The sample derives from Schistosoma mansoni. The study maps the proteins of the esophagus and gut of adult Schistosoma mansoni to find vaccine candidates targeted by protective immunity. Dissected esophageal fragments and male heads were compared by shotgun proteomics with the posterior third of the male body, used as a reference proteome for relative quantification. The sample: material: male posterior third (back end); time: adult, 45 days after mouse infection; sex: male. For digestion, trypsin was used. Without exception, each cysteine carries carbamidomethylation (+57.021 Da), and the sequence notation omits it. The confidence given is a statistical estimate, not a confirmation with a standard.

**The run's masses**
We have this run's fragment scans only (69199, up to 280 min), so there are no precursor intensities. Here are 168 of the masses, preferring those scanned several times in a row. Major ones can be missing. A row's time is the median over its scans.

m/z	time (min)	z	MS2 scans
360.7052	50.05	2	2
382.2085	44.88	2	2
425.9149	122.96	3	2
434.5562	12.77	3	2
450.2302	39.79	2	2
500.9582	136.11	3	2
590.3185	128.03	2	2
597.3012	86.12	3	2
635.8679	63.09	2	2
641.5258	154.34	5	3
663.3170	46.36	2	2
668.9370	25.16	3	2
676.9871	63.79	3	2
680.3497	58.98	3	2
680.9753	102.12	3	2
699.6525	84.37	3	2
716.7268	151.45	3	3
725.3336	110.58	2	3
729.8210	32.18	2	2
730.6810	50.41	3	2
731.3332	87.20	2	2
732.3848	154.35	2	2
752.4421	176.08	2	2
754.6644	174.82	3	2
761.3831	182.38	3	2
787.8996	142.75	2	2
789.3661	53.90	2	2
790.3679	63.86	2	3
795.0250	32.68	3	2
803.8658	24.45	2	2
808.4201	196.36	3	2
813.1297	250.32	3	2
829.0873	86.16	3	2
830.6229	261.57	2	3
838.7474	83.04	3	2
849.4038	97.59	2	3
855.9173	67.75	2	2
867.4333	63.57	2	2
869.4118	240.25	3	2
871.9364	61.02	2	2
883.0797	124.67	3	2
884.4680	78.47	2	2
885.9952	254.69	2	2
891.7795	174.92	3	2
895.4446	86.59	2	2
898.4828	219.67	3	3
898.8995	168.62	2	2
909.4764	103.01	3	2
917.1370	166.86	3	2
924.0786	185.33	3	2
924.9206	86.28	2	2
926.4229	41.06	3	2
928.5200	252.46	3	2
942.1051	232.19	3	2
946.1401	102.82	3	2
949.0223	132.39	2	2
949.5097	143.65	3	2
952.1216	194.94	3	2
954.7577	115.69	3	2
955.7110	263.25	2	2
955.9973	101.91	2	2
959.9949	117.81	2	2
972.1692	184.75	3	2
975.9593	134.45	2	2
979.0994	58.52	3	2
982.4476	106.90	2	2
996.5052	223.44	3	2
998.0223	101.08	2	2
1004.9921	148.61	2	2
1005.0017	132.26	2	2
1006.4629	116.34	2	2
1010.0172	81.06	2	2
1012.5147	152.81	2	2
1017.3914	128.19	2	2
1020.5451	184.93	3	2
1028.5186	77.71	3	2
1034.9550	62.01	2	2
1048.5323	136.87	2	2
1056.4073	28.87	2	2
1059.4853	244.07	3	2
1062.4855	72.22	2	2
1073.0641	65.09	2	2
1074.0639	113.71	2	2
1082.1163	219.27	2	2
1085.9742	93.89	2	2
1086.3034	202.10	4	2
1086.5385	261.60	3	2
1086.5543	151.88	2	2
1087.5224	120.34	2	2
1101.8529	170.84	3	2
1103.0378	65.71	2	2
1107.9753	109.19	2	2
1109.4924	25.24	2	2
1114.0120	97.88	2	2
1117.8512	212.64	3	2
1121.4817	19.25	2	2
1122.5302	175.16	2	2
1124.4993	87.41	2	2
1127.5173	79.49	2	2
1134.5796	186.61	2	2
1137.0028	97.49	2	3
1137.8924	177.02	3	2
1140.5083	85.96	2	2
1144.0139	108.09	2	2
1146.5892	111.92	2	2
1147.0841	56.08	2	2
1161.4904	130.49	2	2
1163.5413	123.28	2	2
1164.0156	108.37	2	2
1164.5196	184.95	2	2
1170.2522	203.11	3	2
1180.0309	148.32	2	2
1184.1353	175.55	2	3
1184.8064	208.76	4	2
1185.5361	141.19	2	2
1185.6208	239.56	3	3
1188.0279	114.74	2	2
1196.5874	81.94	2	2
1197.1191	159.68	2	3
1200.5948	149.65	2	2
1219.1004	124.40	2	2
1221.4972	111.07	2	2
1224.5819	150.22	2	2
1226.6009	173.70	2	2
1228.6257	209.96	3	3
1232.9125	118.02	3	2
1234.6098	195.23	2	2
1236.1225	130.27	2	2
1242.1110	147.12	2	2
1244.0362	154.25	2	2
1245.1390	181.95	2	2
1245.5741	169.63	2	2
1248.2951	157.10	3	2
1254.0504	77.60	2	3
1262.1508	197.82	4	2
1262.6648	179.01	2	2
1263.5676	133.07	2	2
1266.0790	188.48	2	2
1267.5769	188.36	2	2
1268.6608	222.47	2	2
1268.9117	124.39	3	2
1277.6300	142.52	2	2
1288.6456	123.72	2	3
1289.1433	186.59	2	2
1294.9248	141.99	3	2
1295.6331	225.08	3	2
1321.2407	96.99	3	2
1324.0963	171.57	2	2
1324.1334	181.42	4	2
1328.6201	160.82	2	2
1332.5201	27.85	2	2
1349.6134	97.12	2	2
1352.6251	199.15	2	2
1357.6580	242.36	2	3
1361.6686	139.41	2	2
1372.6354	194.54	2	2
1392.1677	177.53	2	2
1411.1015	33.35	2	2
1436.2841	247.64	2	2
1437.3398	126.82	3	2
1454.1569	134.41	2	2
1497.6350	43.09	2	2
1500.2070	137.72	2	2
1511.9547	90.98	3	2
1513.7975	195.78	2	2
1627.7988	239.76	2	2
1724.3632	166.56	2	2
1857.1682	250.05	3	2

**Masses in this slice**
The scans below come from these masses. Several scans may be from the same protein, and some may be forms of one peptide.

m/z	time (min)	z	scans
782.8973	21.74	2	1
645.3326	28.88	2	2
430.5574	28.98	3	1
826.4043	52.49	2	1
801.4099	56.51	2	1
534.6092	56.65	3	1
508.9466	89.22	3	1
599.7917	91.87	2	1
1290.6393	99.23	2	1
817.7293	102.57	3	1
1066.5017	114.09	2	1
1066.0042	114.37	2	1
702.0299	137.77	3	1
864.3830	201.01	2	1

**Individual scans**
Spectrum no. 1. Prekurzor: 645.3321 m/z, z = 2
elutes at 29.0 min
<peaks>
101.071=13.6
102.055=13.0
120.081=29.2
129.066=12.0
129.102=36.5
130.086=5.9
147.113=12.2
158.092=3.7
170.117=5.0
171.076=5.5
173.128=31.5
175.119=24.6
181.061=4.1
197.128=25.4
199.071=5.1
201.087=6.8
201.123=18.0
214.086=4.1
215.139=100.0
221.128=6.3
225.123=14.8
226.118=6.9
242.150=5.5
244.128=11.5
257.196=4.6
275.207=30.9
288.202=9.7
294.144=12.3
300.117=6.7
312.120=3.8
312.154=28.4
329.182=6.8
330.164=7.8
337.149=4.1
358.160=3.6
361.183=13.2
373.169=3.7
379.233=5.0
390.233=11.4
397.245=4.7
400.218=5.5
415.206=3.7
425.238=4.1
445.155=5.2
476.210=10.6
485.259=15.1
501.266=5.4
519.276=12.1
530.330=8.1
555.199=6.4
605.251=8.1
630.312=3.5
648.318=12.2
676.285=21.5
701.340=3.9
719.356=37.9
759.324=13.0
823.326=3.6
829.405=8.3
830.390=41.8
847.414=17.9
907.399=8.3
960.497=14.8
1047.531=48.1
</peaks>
Assignments:
m/z 147.113: y1 +K
m/z 275.207: y2 +K
m/z 390.233: y3 +D
m/z 519.276: y4 +E
m/z 648.318: y5 +E
m/z 719.356: y6 +A
m/z 847.414: y7 +Q
m/z 960.497: y8 +L
m/z 1047.531: y9 +S
m/z 330.164: b3 +EIS
m/z 129.102: y1-H2O
m/z 130.086: y1-NH3
m/z 257.196: y2-H2O
m/z 501.266: y4-H2O
m/z 630.312: y5-H2O
m/z 701.340: y6-H2O
m/z 829.405: y7-H2O
m/z 830.390: y7-NH3
m/z 415.206: y7-H2O++
m/z 225.123: b2-H2O
m/z 312.154: b3-H2O
m/z 425.238: b4-H2O
m/z 102.055: a1
m/z 215.139: a2
m/z 173.128: int(IS-CO)
m/z 201.087: int(AE)
m/z 201.123: int(IS)
m/z 242.150: int(LQ)
m/z 244.128: int(DK)
m/z 329.182: int(SLQ)
m/z 373.169: int(EDK)
m/z 400.218: int(SLQA)
m/z 445.155: int(AEED)
m/z 101.071: immonium Q
Top hit: EISLQAEEDKK
Confidence in the match: 99%
Source protein: Paramyosin (A0A3Q0KIP4)
Probable second peptide in the scan: ESTFM[+15.9949]AEDADR (2+), giving y1 175.119, y3 361.183, y4 476.210, y5 605.251, y6 676.285, y7 823.326

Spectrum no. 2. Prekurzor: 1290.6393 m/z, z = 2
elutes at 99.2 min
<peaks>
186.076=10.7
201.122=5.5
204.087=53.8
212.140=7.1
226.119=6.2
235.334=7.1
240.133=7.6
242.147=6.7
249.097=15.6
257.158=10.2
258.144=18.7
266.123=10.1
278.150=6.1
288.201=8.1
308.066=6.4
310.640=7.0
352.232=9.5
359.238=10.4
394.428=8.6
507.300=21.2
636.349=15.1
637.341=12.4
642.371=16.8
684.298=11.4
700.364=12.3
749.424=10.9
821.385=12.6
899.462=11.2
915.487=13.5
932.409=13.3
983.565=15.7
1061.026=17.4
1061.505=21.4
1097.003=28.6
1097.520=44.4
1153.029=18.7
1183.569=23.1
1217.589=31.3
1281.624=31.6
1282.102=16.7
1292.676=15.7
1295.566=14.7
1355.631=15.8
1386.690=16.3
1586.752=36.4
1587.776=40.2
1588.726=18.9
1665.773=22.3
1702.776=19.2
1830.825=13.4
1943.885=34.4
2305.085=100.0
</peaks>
Assignments:
m/z 915.487: y8
m/z 1386.690: y12
m/z 1586.752: y14 +AE
m/z 1830.825: y16 +ED
m/z 1943.885: y17 +I
m/z 507.300: b4
m/z 636.349: b5 +E
m/z 749.424: b6 +I
m/z 2305.085: b20
m/z 1153.029: b20++
m/z 257.158: y2-H2O
m/z 258.144: y2-NH3
m/z 1097.003: y19-NH3++
m/z 1217.589: y21-NH3++
m/z 352.232: b3-H2O
m/z 1281.624: p-NH3++
Top hit: KIQHEIEDAEERADQAEQALQK via the M+1 peak
Confidence in the match: 90%
Source protein: Paramyosin (A0A3Q0KIP4)

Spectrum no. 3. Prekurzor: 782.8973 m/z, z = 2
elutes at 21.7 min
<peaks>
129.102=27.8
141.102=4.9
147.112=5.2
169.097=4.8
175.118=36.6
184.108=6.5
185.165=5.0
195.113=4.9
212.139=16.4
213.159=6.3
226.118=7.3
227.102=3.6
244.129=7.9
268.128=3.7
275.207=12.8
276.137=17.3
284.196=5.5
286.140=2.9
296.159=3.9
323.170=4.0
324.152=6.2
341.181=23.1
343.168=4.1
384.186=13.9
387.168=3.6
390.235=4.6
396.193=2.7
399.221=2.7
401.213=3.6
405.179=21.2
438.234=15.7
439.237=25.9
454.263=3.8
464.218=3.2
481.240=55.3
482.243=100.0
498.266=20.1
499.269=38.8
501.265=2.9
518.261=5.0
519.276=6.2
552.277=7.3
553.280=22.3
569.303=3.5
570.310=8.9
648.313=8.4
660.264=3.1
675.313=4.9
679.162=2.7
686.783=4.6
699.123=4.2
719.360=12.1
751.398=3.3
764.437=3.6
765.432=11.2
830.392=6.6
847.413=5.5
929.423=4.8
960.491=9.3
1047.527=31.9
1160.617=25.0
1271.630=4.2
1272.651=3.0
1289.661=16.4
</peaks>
Compared with scan 1, the neutral mass is about 275.13 Da heavier. Recurring here: scan 1's y2, y3, y4, y5, y6, y7, y8 and y9.
Assignments:
m/z 147.112: y1 +K
m/z 275.207: y2 +K
m/z 390.235: y3 +D
m/z 519.276: y4 +E
m/z 648.313: y5 +E
m/z 719.360: y6 +A
m/z 847.413: y7 +Q
m/z 960.491: y8 +L
m/z 1047.527: y9 +S
m/z 1160.617: y10 +I
m/z 1289.661: y11 +E
m/z 276.137: b2 +M[+15.9949]K
m/z 405.179: b3 +E
m/z 518.261: b4 +I
m/z 129.102: y1-H2O
m/z 501.265: y4-H2O
m/z 830.392: y7-NH3
m/z 1271.630: y11-H2O
m/z 1272.651: y11-NH3
m/z 212.139: b2-CH4SO
m/z 341.181: b3-CH4SO
m/z 387.168: b3-H2O
m/z 454.263: b4-CH4SO
Top hit: M[+15.9949]KEISLQAEEDKK
Confidence in the match: 99%
Source protein: Paramyosin (A0A3Q0KIP4)

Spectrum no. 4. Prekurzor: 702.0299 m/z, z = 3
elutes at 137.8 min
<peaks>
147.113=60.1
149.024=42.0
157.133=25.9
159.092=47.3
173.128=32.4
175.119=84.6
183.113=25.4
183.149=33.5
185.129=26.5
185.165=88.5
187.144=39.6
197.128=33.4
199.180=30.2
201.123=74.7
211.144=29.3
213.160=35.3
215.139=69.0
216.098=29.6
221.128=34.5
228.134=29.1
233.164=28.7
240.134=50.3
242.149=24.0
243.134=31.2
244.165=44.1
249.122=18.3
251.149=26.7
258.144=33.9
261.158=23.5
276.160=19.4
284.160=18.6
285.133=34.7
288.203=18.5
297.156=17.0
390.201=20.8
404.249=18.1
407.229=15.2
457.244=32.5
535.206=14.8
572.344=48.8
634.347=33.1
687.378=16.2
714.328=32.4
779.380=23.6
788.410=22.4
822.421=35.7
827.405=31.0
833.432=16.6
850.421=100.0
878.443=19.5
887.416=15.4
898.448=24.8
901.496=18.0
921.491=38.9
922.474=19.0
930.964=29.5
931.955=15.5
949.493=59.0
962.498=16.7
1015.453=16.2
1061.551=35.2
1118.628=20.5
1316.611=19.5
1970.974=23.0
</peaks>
Assignments:
m/z 147.113: y1 +K
m/z 244.165: y2 +P
m/z 407.229: y3 +Y
m/z 714.328: y5 +FC
m/z 827.405: y6 +L
m/z 898.448: y7 +A
m/z 249.122: b2 +TF
m/z 779.380: b6
m/z 390.201: b6++
m/z 850.421: b7 +A
m/z 949.493: b8 +V
m/z 930.964: b16++
m/z 221.128: a2
m/z 822.421: a7
m/z 921.491: a8
m/z 240.134: int(VSA-H2O)
m/z 258.144: int(VSA)
Top hit: TFYRPNAVVSAALFCYPK
Confidence in the match: 99%
Source protein: Ig-like domain-containing protein (A0A5K4FAN4)

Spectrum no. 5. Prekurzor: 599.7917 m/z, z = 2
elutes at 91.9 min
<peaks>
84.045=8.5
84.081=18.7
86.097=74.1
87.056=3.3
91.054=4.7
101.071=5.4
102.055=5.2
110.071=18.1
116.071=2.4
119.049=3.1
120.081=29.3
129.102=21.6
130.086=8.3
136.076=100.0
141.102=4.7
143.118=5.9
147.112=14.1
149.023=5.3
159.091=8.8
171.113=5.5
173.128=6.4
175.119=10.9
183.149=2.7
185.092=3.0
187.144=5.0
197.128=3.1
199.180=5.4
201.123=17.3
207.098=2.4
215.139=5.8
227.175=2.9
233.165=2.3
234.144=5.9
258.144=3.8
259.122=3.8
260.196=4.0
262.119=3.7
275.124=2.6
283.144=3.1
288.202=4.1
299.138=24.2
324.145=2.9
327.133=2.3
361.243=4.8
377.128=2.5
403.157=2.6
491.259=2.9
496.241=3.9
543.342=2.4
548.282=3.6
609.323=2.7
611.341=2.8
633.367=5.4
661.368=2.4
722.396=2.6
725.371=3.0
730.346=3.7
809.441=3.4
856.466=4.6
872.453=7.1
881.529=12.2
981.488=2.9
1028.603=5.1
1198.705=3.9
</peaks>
Assignments:
m/z 147.112: y1 +K
m/z 260.196: y2 +L
m/z 361.243: y3 +T
m/z 611.341: y5 +SY
m/z 872.453: y7 +FN
m/z 327.133: b2 +YY
m/z 129.102: y1-H2O
m/z 130.086: y1-NH3
m/z 299.138: a2
m/z 187.144: int(TL-CO)
m/z 197.128: int(TL-H2O)
m/z 215.139: int(TL)
m/z 262.119: int(FN)
m/z 84.081: immonium K-NH3
m/z 86.097: immonium L/I
m/z 87.056: immonium N
m/z 120.081: immonium F
m/z 136.076: immonium Y
Top hit: YYFNSYTLK
Confidence in the match: 99%
Source protein: ATP synthase F0 subunit 8 (c6091_g2_i1, A0A146MGC6)

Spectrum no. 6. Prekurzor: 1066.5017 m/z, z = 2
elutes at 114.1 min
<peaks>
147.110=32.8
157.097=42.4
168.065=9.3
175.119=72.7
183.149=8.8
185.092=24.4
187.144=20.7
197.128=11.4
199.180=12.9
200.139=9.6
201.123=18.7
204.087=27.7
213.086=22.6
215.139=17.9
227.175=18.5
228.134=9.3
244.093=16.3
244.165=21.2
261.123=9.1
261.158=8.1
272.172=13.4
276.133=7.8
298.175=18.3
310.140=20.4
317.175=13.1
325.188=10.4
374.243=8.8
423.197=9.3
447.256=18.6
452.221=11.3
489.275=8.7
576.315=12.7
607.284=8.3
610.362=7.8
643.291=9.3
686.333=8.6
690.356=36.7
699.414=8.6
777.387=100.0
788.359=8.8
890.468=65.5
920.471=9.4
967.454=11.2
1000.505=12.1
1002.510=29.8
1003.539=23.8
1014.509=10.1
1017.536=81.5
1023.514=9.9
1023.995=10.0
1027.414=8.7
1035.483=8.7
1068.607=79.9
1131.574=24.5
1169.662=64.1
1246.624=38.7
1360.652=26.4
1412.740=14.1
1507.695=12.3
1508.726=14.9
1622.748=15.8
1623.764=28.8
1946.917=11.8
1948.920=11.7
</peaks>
Assignments:
m/z 175.119: y1 +R
m/z 489.275: y4 +SNL
m/z 576.315: y5 +S
m/z 920.471: y9
m/z 1017.536: y10 +P
m/z 1131.574: y11 +N
m/z 1360.652: y13 +DN
m/z 1507.695: y14 +F
m/z 1622.748: y15 +N[+0.9840]
m/z 185.092: b2 +SP
m/z 1000.505: y10-NH3
m/z 607.284: b6-H2O
m/z 157.097: a2
m/z 310.140: int(PPD)
m/z 1623.764: y15 13C
Top hit: SPPDLN[+0.9840]FDNNPSSGISSNLR
Confidence in the match: 80%
Close rivals: SPPDLNFDNNPSSGISSNLR via the M+1 peak - 15%
Source protein: Ig-like domain-containing protein (A0A5K4FAN4)

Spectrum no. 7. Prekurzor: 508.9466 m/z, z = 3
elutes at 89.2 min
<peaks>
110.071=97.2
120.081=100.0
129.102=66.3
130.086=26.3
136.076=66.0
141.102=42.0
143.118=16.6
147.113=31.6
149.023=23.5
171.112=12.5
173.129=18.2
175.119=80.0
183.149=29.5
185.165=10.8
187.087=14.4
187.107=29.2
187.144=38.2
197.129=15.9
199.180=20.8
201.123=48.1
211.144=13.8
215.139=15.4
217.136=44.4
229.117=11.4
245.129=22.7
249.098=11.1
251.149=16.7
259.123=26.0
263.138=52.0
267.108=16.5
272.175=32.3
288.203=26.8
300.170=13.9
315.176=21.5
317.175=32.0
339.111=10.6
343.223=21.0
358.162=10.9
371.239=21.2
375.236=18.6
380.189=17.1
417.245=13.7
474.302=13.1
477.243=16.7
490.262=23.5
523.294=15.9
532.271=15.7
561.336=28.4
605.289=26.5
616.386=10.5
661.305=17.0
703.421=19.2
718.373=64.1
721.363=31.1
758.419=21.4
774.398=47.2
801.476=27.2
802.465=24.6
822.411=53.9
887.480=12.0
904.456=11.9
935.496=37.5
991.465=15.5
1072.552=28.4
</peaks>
Assignments:
m/z 175.119: y1 +R
m/z 375.236: y3 +IS
m/z 474.302: y4 +V
m/z 561.336: y5 +S
m/z 721.363: y6 +C
m/z 822.411: y7 +T
m/z 935.496: y8 +L
m/z 1072.552: y9 +H
m/z 211.144: b2 +LP
m/z 703.421: b6
m/z 245.129: y2-NH3
m/z 183.149: a2
m/z 380.189: int(IEH)
m/z 477.243: int(PIEH)
m/z 110.071: immonium H
Top hit: LPIEHLTCSVISR
Confidence in the match: 99%
Source protein: Ig-like domain-containing protein (A0A5K4FAN4)

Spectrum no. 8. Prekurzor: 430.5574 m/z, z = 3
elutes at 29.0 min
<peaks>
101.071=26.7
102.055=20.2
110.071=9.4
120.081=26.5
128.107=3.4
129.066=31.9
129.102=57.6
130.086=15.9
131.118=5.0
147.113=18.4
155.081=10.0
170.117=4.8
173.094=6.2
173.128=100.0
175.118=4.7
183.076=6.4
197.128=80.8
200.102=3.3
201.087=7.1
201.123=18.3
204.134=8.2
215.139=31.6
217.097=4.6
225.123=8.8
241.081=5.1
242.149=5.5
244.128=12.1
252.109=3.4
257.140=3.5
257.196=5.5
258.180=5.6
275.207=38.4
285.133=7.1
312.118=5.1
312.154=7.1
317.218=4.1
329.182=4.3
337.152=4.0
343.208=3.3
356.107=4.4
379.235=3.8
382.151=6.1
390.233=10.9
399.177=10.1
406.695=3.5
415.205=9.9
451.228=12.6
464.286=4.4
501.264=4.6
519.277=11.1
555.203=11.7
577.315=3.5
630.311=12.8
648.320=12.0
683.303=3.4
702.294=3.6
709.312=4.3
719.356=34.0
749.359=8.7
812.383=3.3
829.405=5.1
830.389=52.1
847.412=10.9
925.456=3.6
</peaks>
Same neutral mass as scan 1, at another charge and at about the same time. Recurring here: scan 1's y1, y2, y3, y4, y5, y6 and y7.
Assignments:
m/z 147.113: y1 +K
m/z 275.207: y2 +K
m/z 390.233: y3 +D
m/z 519.277: y4 +E
m/z 648.320: y5 +E
m/z 719.356: y6 +A
m/z 847.412: y7 +Q
m/z 129.102: y1-H2O
m/z 130.086: y1-NH3
m/z 257.196: y2-H2O
m/z 258.180: y2-NH3
m/z 501.264: y4-H2O
m/z 630.311: y5-H2O
m/z 829.405: y7-H2O
m/z 830.389: y7-NH3
m/z 415.205: y7-H2O++
m/z 225.123: b2-H2O
m/z 312.154: b3-H2O
m/z 102.055: a1
m/z 215.139: a2
m/z 329.182: int(SLQ)
m/z 101.071: immonium Q
Top hit: EISLQAEEDKK
Confidence in the match: 99%
Source protein: Paramyosin (A0A3Q0KIP4)

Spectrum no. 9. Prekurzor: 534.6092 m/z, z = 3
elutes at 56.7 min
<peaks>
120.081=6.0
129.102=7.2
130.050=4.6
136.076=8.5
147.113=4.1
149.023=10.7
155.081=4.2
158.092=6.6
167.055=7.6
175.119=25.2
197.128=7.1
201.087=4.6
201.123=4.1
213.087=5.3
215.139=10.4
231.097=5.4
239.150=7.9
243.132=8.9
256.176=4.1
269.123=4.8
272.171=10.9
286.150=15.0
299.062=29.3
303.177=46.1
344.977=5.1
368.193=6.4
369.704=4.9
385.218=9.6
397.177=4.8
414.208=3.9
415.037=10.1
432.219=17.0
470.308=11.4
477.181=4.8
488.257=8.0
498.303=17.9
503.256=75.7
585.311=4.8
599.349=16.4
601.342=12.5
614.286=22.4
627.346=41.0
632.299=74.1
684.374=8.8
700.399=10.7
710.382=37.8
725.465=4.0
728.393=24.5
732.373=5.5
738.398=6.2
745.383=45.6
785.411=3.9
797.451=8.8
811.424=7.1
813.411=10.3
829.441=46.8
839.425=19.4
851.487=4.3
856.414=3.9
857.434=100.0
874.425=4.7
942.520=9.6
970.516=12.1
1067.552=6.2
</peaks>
Assignments:
m/z 175.119: y1 +R
m/z 303.177: y2 +Q
m/z 432.219: y3 +E
m/z 503.256: y4 +A
m/z 632.299: y5 +E
m/z 745.383: y6 +L
m/z 874.425: y7 +E
m/z 256.176: b2 +VR
m/z 385.218: b3 +E
m/z 498.303: b4 +L
m/z 627.346: b5 +E
m/z 728.393: b6 +T
m/z 857.434: b7 +E
m/z 970.516: b8 +L
m/z 158.092: y1-NH3
m/z 286.150: y2-NH3
m/z 414.208: y3-H2O
m/z 614.286: y5-H2O
m/z 856.414: y7-H2O
m/z 239.150: b2-NH3
m/z 120.081: b2-NH3++
m/z 368.193: b3-NH3
m/z 710.382: b6-H2O
m/z 839.425: b7-H2O
m/z 470.308: a4
m/z 599.349: a5
m/z 700.399: a6
m/z 829.441: a7
m/z 942.520: a8
m/z 201.087: int(EA)
m/z 213.087: int(ET-H2O)
m/z 215.139: int(EL-CO)
m/z 231.097: int(ET)
m/z 243.132: int(EL)
Top hit: VRELETELEAEQR
Confidence in the match: 99%
Source protein: Paramyosin (A0A3Q0KIP4)

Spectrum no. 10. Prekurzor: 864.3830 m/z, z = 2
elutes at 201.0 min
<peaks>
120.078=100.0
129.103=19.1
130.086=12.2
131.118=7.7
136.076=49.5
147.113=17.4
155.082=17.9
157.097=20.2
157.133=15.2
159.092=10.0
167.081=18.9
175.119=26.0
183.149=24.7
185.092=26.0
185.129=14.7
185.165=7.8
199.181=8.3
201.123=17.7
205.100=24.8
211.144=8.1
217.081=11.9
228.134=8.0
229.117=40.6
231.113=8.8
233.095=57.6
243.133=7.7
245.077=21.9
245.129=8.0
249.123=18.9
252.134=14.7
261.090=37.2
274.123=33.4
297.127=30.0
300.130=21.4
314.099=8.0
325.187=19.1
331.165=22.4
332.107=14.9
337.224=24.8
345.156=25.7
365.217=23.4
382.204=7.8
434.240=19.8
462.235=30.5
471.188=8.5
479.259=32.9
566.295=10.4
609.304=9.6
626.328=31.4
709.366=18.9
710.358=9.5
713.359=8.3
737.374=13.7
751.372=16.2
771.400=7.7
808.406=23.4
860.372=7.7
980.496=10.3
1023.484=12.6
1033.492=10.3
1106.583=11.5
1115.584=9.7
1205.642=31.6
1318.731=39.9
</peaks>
Assignments: none
Top hit: unassigned

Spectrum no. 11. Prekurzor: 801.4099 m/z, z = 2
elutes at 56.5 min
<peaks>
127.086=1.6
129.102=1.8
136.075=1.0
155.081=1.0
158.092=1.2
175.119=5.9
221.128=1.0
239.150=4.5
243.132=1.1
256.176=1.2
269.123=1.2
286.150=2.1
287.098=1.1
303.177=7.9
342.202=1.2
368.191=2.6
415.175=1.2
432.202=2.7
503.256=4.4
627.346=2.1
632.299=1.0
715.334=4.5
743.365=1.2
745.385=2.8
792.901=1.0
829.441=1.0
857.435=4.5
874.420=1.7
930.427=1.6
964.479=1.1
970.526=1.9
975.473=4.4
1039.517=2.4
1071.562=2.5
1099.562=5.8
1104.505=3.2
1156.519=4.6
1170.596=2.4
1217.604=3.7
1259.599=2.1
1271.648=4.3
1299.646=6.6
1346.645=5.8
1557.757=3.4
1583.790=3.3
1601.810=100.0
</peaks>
Same neutral mass as scan 9, at another charge and at about the same time. The peaks in common include that scan's b7, b8, y1, y2, y4, y5, y6 and y7.
Assignments:
m/z 175.119: y1 +R
m/z 303.177: y2 +Q
m/z 503.256: y4 +AE
m/z 632.299: y5 +E
m/z 745.385: y6 +L
m/z 874.420: y7 +E
m/z 975.473: y8 +T
m/z 1104.505: y9 +E
m/z 1217.604: y10 +L
m/z 1346.645: y11 +E
m/z 256.176: b2 +VR
m/z 627.346: b5 +ELE
m/z 857.435: b7 +TE
m/z 970.526: b8 +L
m/z 1099.562: b9 +E
m/z 1170.596: b10 +A
m/z 1299.646: b11 +E
m/z 158.092: y1-NH3
m/z 286.150: y2-NH3
m/z 743.365: y12-NH3++
m/z 239.150: b2-NH3
m/z 368.191: b3-NH3
m/z 829.441: a7
m/z 1071.562: a9
m/z 1271.648: a11
m/z 792.901: p-NH3++
m/z 1601.810: p
Top hit: VRELETELEAEQR
Confidence in the match: 99%
Source protein: Paramyosin (A0A3Q0KIP4)

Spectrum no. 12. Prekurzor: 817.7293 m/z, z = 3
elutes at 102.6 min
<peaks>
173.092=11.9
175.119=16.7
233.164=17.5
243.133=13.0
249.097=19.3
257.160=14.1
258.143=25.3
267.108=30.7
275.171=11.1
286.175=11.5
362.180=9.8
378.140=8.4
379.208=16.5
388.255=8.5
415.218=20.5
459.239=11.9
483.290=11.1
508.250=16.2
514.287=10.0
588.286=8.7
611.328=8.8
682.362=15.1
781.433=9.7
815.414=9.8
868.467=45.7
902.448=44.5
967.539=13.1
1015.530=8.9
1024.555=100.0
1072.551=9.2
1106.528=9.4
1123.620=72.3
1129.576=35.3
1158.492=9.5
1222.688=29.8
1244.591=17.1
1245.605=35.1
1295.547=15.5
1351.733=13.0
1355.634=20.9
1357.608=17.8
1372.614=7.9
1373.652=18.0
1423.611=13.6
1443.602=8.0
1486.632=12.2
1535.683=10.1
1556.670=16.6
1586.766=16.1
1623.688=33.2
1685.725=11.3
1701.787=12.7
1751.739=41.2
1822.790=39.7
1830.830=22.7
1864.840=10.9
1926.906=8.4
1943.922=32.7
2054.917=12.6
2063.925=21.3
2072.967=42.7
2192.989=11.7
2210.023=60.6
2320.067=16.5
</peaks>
Assignments:
m/z 275.171: y2 +QK
m/z 388.255: y3 +L
m/z 1586.766: y14
m/z 1701.787: y15 +D
m/z 1830.830: y16 +E
m/z 1943.922: y17 +I
m/z 2072.967: y18 +E
m/z 2210.023: y19 +H
m/z 379.208: b3 +IQH
m/z 508.250: b4 +E
m/z 1864.840: b16
m/z 2063.925: b18 +QA
m/z 257.160: y2-H2O
m/z 258.143: y2-NH3
m/z 1926.906: y17-NH3
m/z 2192.989: y19-NH3
m/z 2320.067: y20-H2O
m/z 362.180: b3-NH3
Top hit: IQHEIEDAEERADQAEQALQK
Confidence in the match: 90%
Source protein: Paramyosin (A0A3Q0KIP4)
Probable second peptide in the scan: IFQDGGISNLEFHR (2+), giving y1 175.119, y4 588.286, y6 815.414, y7 902.448, y8 1015.530, y9 1072.551, y10 1129.576, y11 1244.591

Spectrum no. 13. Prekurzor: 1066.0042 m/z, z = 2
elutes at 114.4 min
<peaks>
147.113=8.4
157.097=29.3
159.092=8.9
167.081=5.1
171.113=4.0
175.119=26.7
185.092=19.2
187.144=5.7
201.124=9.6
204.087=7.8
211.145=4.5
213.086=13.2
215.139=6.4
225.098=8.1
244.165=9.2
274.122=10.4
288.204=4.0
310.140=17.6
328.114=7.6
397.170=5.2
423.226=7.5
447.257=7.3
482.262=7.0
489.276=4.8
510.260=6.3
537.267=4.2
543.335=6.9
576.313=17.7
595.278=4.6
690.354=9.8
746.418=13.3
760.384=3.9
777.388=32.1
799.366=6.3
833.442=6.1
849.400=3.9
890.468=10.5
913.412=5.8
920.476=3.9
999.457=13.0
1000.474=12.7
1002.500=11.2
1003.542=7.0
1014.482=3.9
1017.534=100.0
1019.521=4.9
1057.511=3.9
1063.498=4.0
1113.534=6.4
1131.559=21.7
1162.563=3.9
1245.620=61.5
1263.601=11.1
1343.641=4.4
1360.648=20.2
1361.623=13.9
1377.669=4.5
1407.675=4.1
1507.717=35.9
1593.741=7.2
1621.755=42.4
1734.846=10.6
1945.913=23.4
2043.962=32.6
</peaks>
Assignments:
m/z 175.119: y1 +R
m/z 288.204: y2 +L
m/z 489.276: y4 +SN
m/z 576.313: y5 +S
m/z 746.418: y7 +GI
m/z 833.442: y8 +S
m/z 920.476: y9 +S
m/z 1017.534: y10 +P
m/z 1131.559: y11 +N
m/z 1245.620: y12 +N
m/z 1360.648: y13 +D
m/z 1507.717: y14 +F
m/z 1621.755: y15 +N
m/z 1734.846: y16 +L
m/z 2043.962: y19 +PPD
m/z 185.092: b2 +SP
m/z 397.170: b4 +PD
m/z 510.260: b5 +L
m/z 1343.641: y13-NH3
m/z 167.081: b2-H2O
m/z 157.097: a2
m/z 482.262: a5
m/z 1057.511: p-NH3++
m/z 171.113: int(GI)
m/z 201.124: int(IS)
m/z 213.086: int(PD)
m/z 310.140: int(PPD)
m/z 423.226: int(PPDL)
m/z 537.267: int(PPDLN)
Top hit: SPPDLNFDNNPSSGISSNLR
Confidence in the match: 99%
Source protein: Ig-like domain-containing protein (A0A5K4FAN4)

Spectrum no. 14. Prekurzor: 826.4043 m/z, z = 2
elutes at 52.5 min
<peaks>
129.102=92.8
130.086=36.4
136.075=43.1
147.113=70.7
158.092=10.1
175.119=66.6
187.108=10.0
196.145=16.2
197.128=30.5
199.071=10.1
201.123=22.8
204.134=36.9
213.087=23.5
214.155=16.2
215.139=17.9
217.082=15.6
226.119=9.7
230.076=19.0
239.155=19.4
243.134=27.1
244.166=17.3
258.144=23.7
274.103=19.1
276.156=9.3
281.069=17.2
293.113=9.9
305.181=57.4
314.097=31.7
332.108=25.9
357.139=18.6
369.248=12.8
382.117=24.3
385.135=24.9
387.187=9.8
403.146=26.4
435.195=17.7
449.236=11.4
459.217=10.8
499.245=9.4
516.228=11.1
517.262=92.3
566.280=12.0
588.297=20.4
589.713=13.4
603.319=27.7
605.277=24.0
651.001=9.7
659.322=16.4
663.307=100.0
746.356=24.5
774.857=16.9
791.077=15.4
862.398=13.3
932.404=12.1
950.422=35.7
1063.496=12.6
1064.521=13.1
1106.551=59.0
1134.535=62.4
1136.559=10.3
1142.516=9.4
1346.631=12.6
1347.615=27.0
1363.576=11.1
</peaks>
Assignments: none
Top hit: unidentified

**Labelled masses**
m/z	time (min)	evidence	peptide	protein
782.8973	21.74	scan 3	M[+15.9949]KEISLQAEEDKK	Paramyosin (A0A3Q0KIP4)
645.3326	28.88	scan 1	EISLQAEEDKK	Paramyosin (A0A3Q0KIP4)
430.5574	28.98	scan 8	EISLQAEEDKK	Paramyosin (A0A3Q0KIP4)
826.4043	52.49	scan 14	unlabelled	-
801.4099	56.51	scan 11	VRELETELEAEQR	Paramyosin (A0A3Q0KIP4)
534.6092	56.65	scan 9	VRELETELEAEQR	Paramyosin (A0A3Q0KIP4)
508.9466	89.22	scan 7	LPIEHLTCSVISR	Ig-like domain-containing protein (A0A5K4FAN4)
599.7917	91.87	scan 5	YYFNSYTLK	ATP synthase F0 subunit 8 (A0A146MGC6)
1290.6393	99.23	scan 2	KIQHEIEDAEERADQAEQALQK via the M+1 peak	Paramyosin (A0A3Q0KIP4)
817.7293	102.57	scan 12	IQHEIEDAEERADQAEQALQK	Paramyosin (A0A3Q0KIP4)
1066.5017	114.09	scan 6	SPPDLN[+0.9840]FDNNPSSGISSNLR (modification uncertain)	Ig-like domain-containing protein (A0A5K4FAN4)
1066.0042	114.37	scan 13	SPPDLNFDNNPSSGISSNLR	Ig-like domain-containing protein (A0A5K4FAN4)
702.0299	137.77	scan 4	TFYRPNAVVSAALFCYPK	Ig-like domain-containing protein (A0A5K4FAN4)
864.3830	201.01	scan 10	unlabelled	-

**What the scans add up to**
- Scans 1, 2, 3, 8, 9, 11 and 12: 5 peptides of Paramyosin (A0A3Q0KIP4). These scans cover residues 1805-1817, 1833-1845 and 1884-1905 of its 1946 residues.
- Scans 4, 6, 7 and 13: 3 peptides of Ig-like domain-containing protein (A0A5K4FAN4). These scans cover residues 85-104, 460-472 and 1050-1067 of its 1092 residues.